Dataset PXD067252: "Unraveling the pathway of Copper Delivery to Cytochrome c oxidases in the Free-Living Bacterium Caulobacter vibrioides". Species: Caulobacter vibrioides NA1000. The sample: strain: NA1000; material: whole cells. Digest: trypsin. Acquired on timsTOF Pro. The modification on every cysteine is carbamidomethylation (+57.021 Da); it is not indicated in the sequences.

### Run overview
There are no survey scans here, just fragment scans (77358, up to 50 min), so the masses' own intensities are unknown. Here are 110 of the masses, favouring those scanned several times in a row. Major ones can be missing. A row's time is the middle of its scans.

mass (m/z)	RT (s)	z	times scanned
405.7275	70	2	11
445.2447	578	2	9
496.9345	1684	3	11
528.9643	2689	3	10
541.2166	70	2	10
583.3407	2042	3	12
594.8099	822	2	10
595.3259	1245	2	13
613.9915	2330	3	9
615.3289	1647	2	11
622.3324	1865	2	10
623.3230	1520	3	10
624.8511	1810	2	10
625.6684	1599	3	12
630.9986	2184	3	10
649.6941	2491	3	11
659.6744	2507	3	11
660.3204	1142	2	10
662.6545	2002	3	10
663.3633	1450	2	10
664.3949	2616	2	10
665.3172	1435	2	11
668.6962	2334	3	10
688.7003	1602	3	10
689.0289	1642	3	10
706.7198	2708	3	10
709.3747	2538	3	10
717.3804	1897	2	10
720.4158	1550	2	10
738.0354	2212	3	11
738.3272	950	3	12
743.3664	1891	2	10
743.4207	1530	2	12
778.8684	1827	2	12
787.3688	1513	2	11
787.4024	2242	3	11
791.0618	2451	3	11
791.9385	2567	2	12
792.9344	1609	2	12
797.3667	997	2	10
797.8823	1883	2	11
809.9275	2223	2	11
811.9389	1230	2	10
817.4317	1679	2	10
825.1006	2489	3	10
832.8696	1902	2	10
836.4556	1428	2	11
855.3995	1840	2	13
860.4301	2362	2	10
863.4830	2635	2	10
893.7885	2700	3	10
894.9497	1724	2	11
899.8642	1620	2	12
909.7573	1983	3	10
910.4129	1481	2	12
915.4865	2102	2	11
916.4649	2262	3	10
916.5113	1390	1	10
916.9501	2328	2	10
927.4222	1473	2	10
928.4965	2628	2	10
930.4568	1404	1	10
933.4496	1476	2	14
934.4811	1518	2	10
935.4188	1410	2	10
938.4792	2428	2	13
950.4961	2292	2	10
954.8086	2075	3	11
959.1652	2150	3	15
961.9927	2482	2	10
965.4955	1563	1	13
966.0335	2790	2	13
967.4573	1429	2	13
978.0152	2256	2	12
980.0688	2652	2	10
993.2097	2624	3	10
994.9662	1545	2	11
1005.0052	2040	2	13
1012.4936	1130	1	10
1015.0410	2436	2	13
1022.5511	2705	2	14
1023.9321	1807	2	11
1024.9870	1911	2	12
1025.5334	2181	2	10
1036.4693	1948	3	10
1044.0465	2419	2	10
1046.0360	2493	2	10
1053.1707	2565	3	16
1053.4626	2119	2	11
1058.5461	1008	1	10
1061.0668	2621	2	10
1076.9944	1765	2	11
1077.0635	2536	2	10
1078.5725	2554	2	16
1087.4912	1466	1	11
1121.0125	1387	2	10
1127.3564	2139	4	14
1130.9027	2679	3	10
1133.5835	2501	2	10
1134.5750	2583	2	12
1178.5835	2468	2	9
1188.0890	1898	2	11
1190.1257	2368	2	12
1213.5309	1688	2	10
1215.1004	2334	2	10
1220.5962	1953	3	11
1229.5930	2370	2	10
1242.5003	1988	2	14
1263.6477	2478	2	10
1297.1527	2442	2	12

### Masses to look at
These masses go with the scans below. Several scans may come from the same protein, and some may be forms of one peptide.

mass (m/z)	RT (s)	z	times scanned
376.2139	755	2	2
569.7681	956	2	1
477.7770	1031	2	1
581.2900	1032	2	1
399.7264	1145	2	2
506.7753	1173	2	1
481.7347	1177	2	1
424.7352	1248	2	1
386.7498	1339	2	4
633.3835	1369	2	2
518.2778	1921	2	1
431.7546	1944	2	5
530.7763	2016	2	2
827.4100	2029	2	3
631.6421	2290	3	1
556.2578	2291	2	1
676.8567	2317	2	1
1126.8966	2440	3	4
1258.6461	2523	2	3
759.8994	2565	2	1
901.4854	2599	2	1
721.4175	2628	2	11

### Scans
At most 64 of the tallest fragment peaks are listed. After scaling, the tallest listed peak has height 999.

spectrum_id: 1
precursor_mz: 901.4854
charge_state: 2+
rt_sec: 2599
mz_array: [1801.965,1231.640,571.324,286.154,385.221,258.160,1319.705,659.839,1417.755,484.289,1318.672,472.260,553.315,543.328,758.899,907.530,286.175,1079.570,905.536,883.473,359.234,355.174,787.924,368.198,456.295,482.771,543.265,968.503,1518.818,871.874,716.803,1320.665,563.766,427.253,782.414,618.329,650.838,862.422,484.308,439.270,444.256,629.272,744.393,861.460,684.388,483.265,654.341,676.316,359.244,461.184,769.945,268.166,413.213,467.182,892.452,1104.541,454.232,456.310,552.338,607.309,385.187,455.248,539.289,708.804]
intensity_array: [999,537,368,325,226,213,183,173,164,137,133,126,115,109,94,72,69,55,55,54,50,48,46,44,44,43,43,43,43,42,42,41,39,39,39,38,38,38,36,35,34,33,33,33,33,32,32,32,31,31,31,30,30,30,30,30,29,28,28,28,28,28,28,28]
Rank 1: WVVVSPGGDGTQFLLAR (firm, 99%)
Explained peaks: y3 at 359.244; y8 at 905.536; y10++ at 539.289; y12 at 1231.640; y13 at 1318.672; y13++ at 659.839; y14 at 1417.755; y15++ at 758.899; b2 at 286.154; b3 at 385.221; b4 at 484.289; b5 at 571.324; b8 at 782.414; y8-H2O++ at 444.256; y12-H2O++ at 607.309; y13-H2O++ at 650.838; b5-H2O at 553.315; a2 at 258.160; a4 at 456.295; a5 at 543.328; precursor at 1801.965; int VVS-H2O at 268.166; int VVS at 286.175

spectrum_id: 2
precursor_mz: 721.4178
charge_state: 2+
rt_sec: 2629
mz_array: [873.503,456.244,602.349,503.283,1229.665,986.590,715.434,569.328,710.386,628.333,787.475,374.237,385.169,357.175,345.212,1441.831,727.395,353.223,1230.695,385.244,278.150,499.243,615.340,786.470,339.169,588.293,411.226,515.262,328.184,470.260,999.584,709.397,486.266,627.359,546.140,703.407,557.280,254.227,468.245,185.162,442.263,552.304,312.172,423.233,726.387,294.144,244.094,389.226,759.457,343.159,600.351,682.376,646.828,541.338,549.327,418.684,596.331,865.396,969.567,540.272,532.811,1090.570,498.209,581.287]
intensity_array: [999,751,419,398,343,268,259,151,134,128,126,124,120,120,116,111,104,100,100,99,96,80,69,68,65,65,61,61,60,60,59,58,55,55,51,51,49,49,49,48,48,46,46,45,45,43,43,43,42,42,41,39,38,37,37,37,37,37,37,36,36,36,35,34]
Rank 1: VIDQISALVENLK (firm, 99%)
Explained peaks: y3 at 374.237; y4 at 503.283; y5 at 602.349; y6 at 715.434; y7 at 786.470; y8 at 873.503; y9 at 986.590; y11 at 1229.665; y11++ at 615.340; b3 at 328.184; b4 at 456.244; b5 at 569.328; b7 at 727.395; y9-NH3 at 969.567; b5-NH3 at 552.304; a2 at 185.162; precursor at 1441.831; int DQ at 244.094; int VEN at 343.159; int IDQ at 357.175; int ISAL at 385.244; int IDQI at 470.260

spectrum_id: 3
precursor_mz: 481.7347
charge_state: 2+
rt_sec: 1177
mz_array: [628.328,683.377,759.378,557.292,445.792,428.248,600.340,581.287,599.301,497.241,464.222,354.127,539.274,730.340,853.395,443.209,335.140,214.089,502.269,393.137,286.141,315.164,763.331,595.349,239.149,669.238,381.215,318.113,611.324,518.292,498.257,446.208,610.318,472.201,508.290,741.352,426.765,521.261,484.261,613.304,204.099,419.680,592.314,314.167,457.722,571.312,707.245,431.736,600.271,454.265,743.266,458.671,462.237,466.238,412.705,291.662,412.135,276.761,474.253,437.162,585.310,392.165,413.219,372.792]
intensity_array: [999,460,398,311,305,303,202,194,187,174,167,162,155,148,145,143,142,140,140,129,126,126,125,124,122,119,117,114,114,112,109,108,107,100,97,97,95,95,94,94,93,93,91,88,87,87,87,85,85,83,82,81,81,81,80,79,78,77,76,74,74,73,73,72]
Rank 1: GKELEAMQG (firm, 99%)
Explained peaks: y2 at 204.099; y3 at 335.140; b3 at 315.164; b4 at 428.248; b5 at 557.292; b6 at 628.328; b7 at 759.378; y3-NH3 at 318.113; b5-H2O at 539.274; b6-H2O at 610.318; b7-H2O at 741.352; int LEA at 314.167; int ELEA at 443.209

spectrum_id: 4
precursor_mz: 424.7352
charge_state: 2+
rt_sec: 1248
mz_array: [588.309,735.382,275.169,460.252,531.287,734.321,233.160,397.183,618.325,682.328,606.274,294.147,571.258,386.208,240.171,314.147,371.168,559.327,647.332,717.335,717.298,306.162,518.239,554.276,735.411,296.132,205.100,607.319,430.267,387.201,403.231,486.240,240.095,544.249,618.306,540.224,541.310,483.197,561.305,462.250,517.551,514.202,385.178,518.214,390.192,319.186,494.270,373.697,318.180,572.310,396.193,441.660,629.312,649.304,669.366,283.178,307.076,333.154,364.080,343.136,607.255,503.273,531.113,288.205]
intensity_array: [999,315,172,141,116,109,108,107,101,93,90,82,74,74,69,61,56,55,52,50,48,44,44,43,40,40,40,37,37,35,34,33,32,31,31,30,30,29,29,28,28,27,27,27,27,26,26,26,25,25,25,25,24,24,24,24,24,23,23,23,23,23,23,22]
Rank 1: LFGAGQGAK (firm, 99%)
Explained peaks: y3 at 275.169; y4 at 403.231; y5 at 460.252; y6 at 531.287; y7 at 588.309; y8 at 735.382; b3 at 318.180; y4-NH3 at 386.208; a2 at 233.160; int GAGQ at 314.147; int FGAG at 333.154

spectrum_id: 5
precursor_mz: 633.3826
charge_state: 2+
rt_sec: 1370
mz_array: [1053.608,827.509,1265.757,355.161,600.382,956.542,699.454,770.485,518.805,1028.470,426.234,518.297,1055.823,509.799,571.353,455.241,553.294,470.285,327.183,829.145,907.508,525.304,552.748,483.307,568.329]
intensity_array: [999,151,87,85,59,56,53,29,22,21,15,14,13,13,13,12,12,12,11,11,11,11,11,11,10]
Rank 1: IVPEGAVVRPTK (firm, 99%)
Explained peaks: y5 at 600.382; y6 at 699.454; y7 at 770.485; y8 at 827.509; y9 at 956.542; y10 at 1053.608; b10++ at 509.799; y4-H2O at 483.307; y10-H2O++ at 518.297; y11-NH3++ at 568.329; precursor at 1265.757; int PEGA at 355.161; int PEGAVV at 553.294

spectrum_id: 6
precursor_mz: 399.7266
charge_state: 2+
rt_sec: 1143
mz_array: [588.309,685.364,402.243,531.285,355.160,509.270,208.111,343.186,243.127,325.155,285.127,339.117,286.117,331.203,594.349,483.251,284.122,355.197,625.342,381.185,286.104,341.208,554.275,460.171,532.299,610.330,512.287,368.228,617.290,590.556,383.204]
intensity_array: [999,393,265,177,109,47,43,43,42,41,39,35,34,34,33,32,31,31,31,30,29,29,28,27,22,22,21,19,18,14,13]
Rank 1: LPGEAVGR (firm, 99%)
Explained peaks: y3 at 331.203; y4 at 402.243; y5 at 531.285; y6 at 588.309; y7 at 685.364; y7++ at 343.186; int PGE at 284.122; int PGEA at 355.160

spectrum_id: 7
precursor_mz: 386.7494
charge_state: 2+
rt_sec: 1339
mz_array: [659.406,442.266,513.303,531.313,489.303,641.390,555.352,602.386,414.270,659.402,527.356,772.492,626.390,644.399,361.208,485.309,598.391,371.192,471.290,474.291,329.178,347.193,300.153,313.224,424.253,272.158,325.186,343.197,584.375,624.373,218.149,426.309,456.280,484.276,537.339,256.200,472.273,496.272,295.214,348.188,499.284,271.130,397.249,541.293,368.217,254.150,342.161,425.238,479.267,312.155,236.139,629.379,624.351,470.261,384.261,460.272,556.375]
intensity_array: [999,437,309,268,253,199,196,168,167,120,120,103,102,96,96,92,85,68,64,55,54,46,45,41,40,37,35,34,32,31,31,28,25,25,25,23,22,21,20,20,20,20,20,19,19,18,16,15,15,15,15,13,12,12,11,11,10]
Rank 1: KALIQ[Deamidated]AK (fair, 70%); else anything else (speculative, 30%)
Explained peaks: y2 at 218.149; y3 at 347.193; y4 at 460.272; y6 at 644.399; b3 at 313.224; b4 at 426.309; b5 at 555.352; b6 at 626.390; y4-H2O at 442.266; b3-H2O at 295.214; b5-H2O at 537.339; a5 at 527.356; a6 at 598.391; precursor at 772.492

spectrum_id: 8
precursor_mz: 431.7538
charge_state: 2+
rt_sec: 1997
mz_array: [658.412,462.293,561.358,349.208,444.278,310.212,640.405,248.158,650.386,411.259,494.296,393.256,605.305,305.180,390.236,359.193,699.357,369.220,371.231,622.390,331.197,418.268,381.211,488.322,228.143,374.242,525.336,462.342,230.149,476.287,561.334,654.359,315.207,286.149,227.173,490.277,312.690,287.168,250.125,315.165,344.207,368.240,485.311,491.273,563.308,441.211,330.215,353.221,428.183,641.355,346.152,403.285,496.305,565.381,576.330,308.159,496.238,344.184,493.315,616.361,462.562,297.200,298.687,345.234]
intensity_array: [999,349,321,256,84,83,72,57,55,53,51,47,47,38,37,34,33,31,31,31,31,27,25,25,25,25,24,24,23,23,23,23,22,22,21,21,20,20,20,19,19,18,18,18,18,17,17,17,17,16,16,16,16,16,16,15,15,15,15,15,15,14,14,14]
Rank 1: GFPVLTTK (firm, 99%)
Explained peaks: y2 at 248.158; y3 at 349.208; y4 at 462.293; y5 at 561.358; y6 at 658.412; y2-H2O at 230.149; y3-H2O at 331.197; y4-H2O at 444.278; y6-H2O at 640.405; int PVL at 310.212; int PVLT at 411.259

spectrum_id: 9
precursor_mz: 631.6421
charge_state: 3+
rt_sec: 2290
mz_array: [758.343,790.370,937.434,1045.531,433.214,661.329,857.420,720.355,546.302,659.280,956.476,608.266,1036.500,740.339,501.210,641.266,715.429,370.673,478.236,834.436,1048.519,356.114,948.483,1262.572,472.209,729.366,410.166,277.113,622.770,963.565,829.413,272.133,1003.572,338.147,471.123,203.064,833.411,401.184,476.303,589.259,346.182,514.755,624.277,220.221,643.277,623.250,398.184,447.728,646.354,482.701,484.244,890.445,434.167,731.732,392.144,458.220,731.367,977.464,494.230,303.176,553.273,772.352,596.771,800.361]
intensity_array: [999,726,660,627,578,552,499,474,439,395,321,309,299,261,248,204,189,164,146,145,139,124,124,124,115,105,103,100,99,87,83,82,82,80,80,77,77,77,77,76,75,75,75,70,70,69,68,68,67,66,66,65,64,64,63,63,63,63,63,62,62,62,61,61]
Rank 1: HEAYGTVVVFEDLSGNR (firm, 99%)
Explained peaks: y3 at 346.182; y4 at 433.214; y5 at 546.302; y6 at 661.329; y7 at 790.370; y8 at 937.434; y9 at 1036.500; b3 at 338.147; b4 at 501.210; b6 at 659.280; b7 at 758.343; b8 at 857.420; b9 at 956.476; y2-NH3 at 272.133; y7-H2O at 772.352; b6-H2O at 641.266; b7-H2O at 740.339; b7-H2O++ at 370.673; int FED at 392.144

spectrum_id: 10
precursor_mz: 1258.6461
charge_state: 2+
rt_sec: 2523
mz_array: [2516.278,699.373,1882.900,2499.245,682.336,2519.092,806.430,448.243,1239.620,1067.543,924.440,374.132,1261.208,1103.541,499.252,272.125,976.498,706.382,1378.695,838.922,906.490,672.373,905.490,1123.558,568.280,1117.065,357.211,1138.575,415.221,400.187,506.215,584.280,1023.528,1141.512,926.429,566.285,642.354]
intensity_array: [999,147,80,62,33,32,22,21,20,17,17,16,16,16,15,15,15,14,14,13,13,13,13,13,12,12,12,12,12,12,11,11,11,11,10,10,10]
Rank 1: no confident match

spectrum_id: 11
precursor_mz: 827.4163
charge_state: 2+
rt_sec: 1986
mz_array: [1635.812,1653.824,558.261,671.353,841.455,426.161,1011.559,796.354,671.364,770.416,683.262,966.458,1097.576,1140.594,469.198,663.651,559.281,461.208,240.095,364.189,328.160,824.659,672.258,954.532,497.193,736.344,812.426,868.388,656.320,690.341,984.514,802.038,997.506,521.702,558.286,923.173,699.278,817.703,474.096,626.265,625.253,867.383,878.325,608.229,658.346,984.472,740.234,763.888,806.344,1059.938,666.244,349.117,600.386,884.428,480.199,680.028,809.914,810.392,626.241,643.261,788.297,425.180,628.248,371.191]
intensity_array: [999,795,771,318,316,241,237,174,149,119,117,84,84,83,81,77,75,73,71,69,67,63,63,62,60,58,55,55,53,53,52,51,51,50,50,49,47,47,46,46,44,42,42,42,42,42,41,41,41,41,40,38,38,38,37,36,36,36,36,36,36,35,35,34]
Rank 1: QQADAEGLAVLPNGDR (firm, 99%)
Explained peaks: y4 at 461.208; y5 at 558.261; y6 at 671.353; y7 at 770.416; y8 at 841.455; y9 at 954.532; y10 at 1011.559; y11 at 1140.594; b3 at 328.160; b6 at 643.261; b9 at 884.428; y14-H2O++ at 690.341; b2-NH3 at 240.095; b4-H2O at 425.180; b4-NH3 at 426.161; b5-NH3 at 497.193; b6-H2O at 625.253; b6-NH3 at 626.241; b7-NH3 at 683.262; b8-NH3 at 796.354; b9-NH3 at 867.383; b10-NH3 at 966.458; precursor at 1653.824; int AEGL at 371.191

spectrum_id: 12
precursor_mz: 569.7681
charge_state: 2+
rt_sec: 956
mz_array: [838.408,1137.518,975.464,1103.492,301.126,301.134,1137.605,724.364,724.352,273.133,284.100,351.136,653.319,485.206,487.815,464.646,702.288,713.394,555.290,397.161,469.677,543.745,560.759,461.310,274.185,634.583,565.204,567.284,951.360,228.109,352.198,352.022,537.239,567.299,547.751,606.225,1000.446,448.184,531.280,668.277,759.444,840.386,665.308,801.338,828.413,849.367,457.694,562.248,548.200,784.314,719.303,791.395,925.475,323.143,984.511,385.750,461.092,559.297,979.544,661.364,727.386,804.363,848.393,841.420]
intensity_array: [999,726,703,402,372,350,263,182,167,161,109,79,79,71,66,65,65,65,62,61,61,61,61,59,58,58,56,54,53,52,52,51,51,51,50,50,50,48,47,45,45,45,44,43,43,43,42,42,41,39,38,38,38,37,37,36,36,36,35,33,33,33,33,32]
Rank 1: YHNASEYVR (firm, 99%)
Explained peaks: y2 at 274.185; y5 at 653.319; y6 at 724.364; y7 at 838.408; y8 at 975.464; b2 at 301.126; b6 at 702.288; b3-H2O at 397.161; a2 at 273.133; precursor-H2O++ at 560.759

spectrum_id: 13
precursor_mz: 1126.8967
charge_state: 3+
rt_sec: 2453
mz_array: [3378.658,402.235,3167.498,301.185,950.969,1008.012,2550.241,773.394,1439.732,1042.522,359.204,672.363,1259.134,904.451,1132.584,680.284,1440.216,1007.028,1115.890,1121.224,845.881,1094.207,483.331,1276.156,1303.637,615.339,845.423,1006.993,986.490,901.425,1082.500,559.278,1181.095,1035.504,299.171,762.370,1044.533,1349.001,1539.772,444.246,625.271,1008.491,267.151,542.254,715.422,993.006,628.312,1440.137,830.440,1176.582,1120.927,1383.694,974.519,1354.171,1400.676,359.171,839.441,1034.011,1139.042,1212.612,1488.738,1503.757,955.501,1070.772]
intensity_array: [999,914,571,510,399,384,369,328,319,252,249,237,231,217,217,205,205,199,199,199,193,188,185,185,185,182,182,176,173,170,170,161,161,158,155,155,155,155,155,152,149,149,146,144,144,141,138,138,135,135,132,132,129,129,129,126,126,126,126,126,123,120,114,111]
Rank 1: none found

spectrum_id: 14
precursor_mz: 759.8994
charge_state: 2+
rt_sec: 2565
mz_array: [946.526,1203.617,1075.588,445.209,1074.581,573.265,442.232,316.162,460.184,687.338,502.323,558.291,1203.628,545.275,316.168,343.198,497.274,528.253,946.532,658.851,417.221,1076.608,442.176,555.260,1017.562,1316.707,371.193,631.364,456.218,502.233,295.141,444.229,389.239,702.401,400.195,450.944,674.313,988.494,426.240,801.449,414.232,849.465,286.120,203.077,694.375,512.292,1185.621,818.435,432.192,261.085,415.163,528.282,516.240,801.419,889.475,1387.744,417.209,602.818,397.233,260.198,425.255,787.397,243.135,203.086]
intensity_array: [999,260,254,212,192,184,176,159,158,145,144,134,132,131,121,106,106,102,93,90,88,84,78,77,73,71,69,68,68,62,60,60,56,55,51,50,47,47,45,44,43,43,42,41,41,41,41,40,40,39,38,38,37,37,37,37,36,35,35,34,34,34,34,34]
Rank 1: MALEGAPFAEIELK (firm, 99%)
Explained peaks: y2 at 260.198; y3 at 389.239; y4 at 502.323; y5 at 631.364; y6 at 702.401; y7 at 849.465; y8 at 946.526; y9 at 1017.562; y10 at 1074.581; y11 at 1203.628; y12 at 1316.707; y12++ at 658.851; y13 at 1387.744; y13++ at 694.375; b2 at 203.086; b3 at 316.168; b4 at 445.209; b5 at 502.233; b6 at 573.265; y11-H2O at 1185.621; b6-H2O at 555.260; a6 at 545.275; int LE at 243.135; int ALEG at 371.193; int PFAEI at 558.291; int PFAEIE at 687.338; y10 13C at 1075.588

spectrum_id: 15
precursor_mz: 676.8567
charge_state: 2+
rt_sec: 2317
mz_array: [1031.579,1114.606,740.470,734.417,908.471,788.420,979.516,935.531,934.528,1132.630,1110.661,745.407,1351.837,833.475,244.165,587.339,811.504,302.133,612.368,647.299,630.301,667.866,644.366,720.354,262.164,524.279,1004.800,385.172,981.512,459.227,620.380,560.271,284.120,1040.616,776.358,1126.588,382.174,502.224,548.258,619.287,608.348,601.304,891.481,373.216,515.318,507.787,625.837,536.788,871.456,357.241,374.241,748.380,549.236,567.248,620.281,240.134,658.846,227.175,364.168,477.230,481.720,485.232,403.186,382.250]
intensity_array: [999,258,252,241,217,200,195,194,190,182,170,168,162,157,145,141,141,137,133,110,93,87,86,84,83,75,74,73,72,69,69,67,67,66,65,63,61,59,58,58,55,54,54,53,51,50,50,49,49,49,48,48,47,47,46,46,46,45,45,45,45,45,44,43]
Rank 1: GYTPTVFTELPK (firm, 99%)
Explained peaks: y2 at 244.165; y5 at 587.339; y6 at 734.417; y7 at 833.475; y8 at 934.528; y9 at 1031.579; y10 at 1132.630; y9-NH3++ at 507.787; y10-H2O at 1114.606; b5-H2O at 502.224; b6-H2O at 601.304; b7-H2O at 748.380; precursor-H2O++ at 667.866; y8 13C at 935.531
Probably co-isolated: LLFAYTEATVPK [z=2] - b2 at 227.175; b3 at 374.241; y5 at 515.318; b5 at 608.348; y6 at 644.366; y7 at 745.407; y8 at 908.471; y9 at 979.516

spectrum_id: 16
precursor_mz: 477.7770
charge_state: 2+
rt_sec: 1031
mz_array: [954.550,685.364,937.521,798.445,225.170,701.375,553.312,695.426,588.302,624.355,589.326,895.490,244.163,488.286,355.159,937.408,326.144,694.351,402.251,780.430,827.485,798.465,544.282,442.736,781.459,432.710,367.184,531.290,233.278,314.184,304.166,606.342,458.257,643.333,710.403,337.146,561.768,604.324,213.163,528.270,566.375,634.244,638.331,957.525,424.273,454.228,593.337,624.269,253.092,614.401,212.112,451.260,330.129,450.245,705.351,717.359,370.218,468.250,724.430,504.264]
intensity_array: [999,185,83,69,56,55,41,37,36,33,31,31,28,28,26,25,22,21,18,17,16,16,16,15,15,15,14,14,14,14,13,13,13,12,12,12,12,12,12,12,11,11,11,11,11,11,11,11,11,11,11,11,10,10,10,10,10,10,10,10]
Compared with scan 6, the neutral mass is about 156.10 Da heavier. The peaks in common include that scan's y4, y5, y6 and y7.
Rank 1: RLPGEAVGR (firm, 99%)
Explained peaks: y4 at 402.251; y5 at 531.290; y6 at 588.302; y7 at 685.364; y8 at 798.445; b4 at 424.273; b5 at 553.312; b6 at 624.355; b8 at 780.430; y3-NH3 at 314.184; b6-H2O at 606.342; b6-NH3++ at 304.166; precursor at 954.550

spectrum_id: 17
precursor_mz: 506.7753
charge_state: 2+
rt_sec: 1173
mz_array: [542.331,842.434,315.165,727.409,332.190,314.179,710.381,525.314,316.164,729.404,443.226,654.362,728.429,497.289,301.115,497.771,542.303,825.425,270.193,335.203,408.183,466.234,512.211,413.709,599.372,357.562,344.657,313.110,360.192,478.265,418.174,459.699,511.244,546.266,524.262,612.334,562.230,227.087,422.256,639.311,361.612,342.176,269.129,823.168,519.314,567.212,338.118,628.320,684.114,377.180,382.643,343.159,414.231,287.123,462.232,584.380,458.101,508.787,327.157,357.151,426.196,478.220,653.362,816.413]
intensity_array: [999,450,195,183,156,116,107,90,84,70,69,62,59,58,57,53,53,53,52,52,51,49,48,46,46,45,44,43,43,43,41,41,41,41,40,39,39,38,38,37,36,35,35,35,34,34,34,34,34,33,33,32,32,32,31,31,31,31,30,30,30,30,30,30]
Rank 1: GLDGQPIQGK (tentative, 50%); else GLDGQPLQGK (tentative, 50%)
Mass alone cannot separate the I and L versions.
Explained peaks (best match): y3 at 332.190; y5 at 542.331; y7 at 727.409; y8 at 842.434; y9++ at 478.265; b4 at 343.159; y3-H2O at 314.179; y3-NH3 at 315.165; y6-NH3 at 653.362; y7-NH3 at 710.381; y8-NH3 at 825.425; precursor-H2O++ at 497.771; int DGQ at 301.115

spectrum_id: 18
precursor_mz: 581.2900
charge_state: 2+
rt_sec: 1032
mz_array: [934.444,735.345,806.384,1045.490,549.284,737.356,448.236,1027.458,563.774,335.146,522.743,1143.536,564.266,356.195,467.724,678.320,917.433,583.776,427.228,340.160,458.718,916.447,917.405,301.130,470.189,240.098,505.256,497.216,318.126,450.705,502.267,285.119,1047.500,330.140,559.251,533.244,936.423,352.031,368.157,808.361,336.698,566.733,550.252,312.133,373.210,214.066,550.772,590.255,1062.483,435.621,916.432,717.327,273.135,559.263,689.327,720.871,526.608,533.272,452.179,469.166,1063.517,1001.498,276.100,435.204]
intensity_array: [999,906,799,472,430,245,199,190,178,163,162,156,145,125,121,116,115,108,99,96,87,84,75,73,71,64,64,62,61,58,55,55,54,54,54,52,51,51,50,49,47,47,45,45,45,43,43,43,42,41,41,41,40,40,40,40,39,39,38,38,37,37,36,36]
Rank 1: VQQAGETLCR (fair, 65%); else VQQAGETICR (speculative, 30%)
Mass alone cannot separate the I and L versions.
Explained peaks (best match): y2 at 335.146; y3 at 448.236; y4 at 549.284; y5 at 678.320; y6 at 735.345; y7 at 806.384; y8 at 934.444; y8++ at 467.724; y9 at 1062.483; b3 at 356.195; b4 at 427.228; y2-NH3 at 318.126; y6-H2O at 717.327; y8-H2O at 916.432; y8-NH3 at 917.405; y8-H2O++ at 458.718; y9-NH3 at 1045.490; y9-H2O++ at 522.743

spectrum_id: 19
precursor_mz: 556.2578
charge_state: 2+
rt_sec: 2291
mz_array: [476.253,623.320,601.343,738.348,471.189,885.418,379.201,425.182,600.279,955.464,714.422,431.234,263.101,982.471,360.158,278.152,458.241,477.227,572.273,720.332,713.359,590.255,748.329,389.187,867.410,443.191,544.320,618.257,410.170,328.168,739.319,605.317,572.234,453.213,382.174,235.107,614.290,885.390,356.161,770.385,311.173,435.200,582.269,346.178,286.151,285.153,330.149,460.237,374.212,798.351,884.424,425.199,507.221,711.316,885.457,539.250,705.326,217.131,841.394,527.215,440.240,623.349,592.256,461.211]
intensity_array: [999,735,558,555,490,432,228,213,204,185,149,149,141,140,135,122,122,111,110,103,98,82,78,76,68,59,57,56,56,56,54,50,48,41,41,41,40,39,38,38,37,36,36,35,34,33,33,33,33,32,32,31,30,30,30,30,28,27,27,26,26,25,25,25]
Rank 1: EPFDFPTMK (firm, 99%)
Explained peaks: y2 at 278.152; y3 at 379.201; y4 at 476.253; y5 at 623.320; y6 at 738.348; y7 at 885.418; y8 at 982.471; y4-H2O at 458.241; y5-H2O at 605.317; y6-H2O at 720.332; y7-H2O at 867.410; b3-H2O at 356.161; b4-H2O at 471.189; b5-H2O at 618.257; a3 at 346.178; int FD-CO at 235.107; int FD at 263.101; int PTM at 330.149; int PFD at 360.158; int FDF at 410.170; int PFDF at 507.221; int PFDFPT at 705.326
Probably co-isolated: HDVTFIGNAIGLGAAGR [z=3] - y4 at 374.212; y5 at 431.234; y6 at 544.320; b5 at 600.279; y7 at 601.343; b6 at 713.359; y8 at 714.422; b7 at 770.385; b8 at 884.424; b9 at 955.464

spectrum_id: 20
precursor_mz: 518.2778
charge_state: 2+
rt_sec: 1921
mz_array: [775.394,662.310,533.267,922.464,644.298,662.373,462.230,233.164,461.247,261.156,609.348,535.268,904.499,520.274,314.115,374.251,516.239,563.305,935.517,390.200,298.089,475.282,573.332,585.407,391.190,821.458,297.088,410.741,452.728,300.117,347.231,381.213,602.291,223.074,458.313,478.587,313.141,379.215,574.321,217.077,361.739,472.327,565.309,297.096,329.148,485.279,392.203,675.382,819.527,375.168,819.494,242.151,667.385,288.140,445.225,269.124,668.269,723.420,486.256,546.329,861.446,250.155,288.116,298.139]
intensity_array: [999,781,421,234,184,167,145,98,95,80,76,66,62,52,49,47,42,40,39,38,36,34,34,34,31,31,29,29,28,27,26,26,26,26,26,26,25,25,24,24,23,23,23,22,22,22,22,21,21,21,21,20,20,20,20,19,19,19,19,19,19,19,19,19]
Rank 1: LFLEAASER (firm, 99%)
Explained peaks: y3 at 391.190; y4 at 462.230; y5 at 533.267; y6 at 662.310; y7 at 775.394; y8 at 922.464; b2 at 261.156; b5 at 574.321; y5-NH3 at 516.239; y6-H2O at 644.298; y8-H2O++ at 452.728; b4-H2O at 485.279; a2 at 233.164; a5 at 546.329; int ASE at 288.116; int FLE at 390.200

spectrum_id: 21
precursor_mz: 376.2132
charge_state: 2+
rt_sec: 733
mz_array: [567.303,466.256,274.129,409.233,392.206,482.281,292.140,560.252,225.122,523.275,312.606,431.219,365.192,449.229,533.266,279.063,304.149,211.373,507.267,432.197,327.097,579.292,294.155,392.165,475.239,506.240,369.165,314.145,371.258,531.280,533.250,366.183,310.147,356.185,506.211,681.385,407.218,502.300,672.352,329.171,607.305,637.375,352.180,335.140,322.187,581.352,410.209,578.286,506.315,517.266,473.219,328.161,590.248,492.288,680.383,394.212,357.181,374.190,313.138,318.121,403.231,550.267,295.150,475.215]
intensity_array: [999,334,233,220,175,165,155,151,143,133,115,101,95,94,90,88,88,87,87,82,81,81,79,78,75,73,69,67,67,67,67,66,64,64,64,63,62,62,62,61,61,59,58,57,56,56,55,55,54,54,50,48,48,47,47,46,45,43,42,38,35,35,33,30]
Rank 1: ALTGPHR (good, 95%)
Explained peaks: y3 at 409.233; y4 at 466.256; y5 at 567.303; y6 at 680.383; y2-NH3 at 295.150; y3-NH3 at 392.206; y4-NH3 at 449.229; y5-NH3 at 550.267; int GPH at 292.140

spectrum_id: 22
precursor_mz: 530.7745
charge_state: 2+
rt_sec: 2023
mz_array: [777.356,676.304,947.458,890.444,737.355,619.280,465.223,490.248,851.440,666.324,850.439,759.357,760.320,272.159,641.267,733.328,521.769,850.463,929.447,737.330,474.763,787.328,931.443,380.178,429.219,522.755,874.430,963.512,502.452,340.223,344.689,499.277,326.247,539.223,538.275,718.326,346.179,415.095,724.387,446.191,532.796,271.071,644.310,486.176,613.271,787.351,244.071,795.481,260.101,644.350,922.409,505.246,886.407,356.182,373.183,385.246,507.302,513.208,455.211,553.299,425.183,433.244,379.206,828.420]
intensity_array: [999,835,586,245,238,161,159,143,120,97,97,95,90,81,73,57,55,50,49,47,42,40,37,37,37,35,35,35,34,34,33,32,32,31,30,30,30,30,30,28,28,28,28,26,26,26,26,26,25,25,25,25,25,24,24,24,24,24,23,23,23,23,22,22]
Rank 1: LGLTGEWER (firm, 99%)
Explained peaks: y3 at 490.248; y4 at 619.280; y5 at 676.304; y6 at 777.356; y7 at 890.444; y8 at 947.458; b4 at 385.246; y6-NH3 at 760.320; y6-H2O++ at 380.178; y8-H2O at 929.447; y8-H2O++ at 465.223; b6-H2O at 553.299; precursor-H2O++ at 521.769; int GLT at 272.159

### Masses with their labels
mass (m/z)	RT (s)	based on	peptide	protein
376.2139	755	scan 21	ALTGPHR	recF
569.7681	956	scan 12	YHNASEYVR	parD4
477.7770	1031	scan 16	RLPGEAVGR	recF
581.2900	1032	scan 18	VQQAGETLCR (I or L uncertain)	UrcA family protein (A0A0H3IFN4)
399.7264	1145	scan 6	LPGEAVGR	recF
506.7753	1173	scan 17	GLDGQPIQGK (I or L uncertain)	Conserved hypothetical membrane protein (A0A0H3C6E7)
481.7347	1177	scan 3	GKELEAMQG	Glucose/fructose transport protein (A0A0H3C6H3)
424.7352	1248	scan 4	LFGAGQGAK	Glucose/fructose transport protein (A0A0H3C6H3)
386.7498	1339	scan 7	KALIQ[Deamidated]AK (uncertain)	UrcA family protein (A0A0H3IFN4), if the peptide is right
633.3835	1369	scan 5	IVPEGAVVRPTK	fliI
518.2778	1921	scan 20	LFLEAASER	recF
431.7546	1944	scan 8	GFPVLTTK	thyA
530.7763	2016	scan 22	LGLTGEWER	recF
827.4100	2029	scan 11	QQADAEGLAVLPNGDR	Conserved hypothetical membrane protein (A0A0H3C6E7)
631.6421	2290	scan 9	HEAYGTVVVFEDLSGNR	Glyoxalase family protein (A0A0H3C868)
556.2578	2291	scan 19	EPFDFPTMK	thyA
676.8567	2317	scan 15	GYTPTVFTELPK	fliI
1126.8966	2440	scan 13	unlabelled	-
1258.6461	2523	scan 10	unlabelled	-
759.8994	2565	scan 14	MALEGAPFAEIELK	recF
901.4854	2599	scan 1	WVVVSPGGDGTQFLLAR	Glyoxalase family protein (A0A0H3C868)
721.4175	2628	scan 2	VIDQISALVENLK	thyA

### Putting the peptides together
- Scans 1 and 9: 2 peptides of Glyoxalase family protein (CCNA_02101, A0A0H3C868). These scans cover residues 42-58 and 104-120 of its 128 residues.
- Scans 2, 8 and 19: 3 peptides of Thymidylate synthase (thyA, Q9A6H0). These scans cover residues 57-64, 124-136 and 239-247 of its 279 residues.
- Scans 3 and 4: 2 peptides of Glucose/fructose transport protein (CCNA_00857, A0A0H3C6H3). These scans cover residues 236-244 and 470-478 of its 478 residues.
- Scans 5 and 15: 2 peptides of Flagellum-specific ATP synthase (fliI, B8H363). These scans cover residues 84-95 and 278-289 of its 444 residues.
- Scans 6, 14, 16, 20, 21 and 22: 6 peptides of DNA replication and repair protein RecF (recF, B8GXP9). These scans cover residues 66-74, 134-142, 232-254 and 272-278 of its 387 residues.
- Scans 11 and 17: 2 peptides of Conserved hypothetical membrane protein (CCNA_00707, A0A0H3C6E7). These scans cover residues 132-157 of its 360 residues.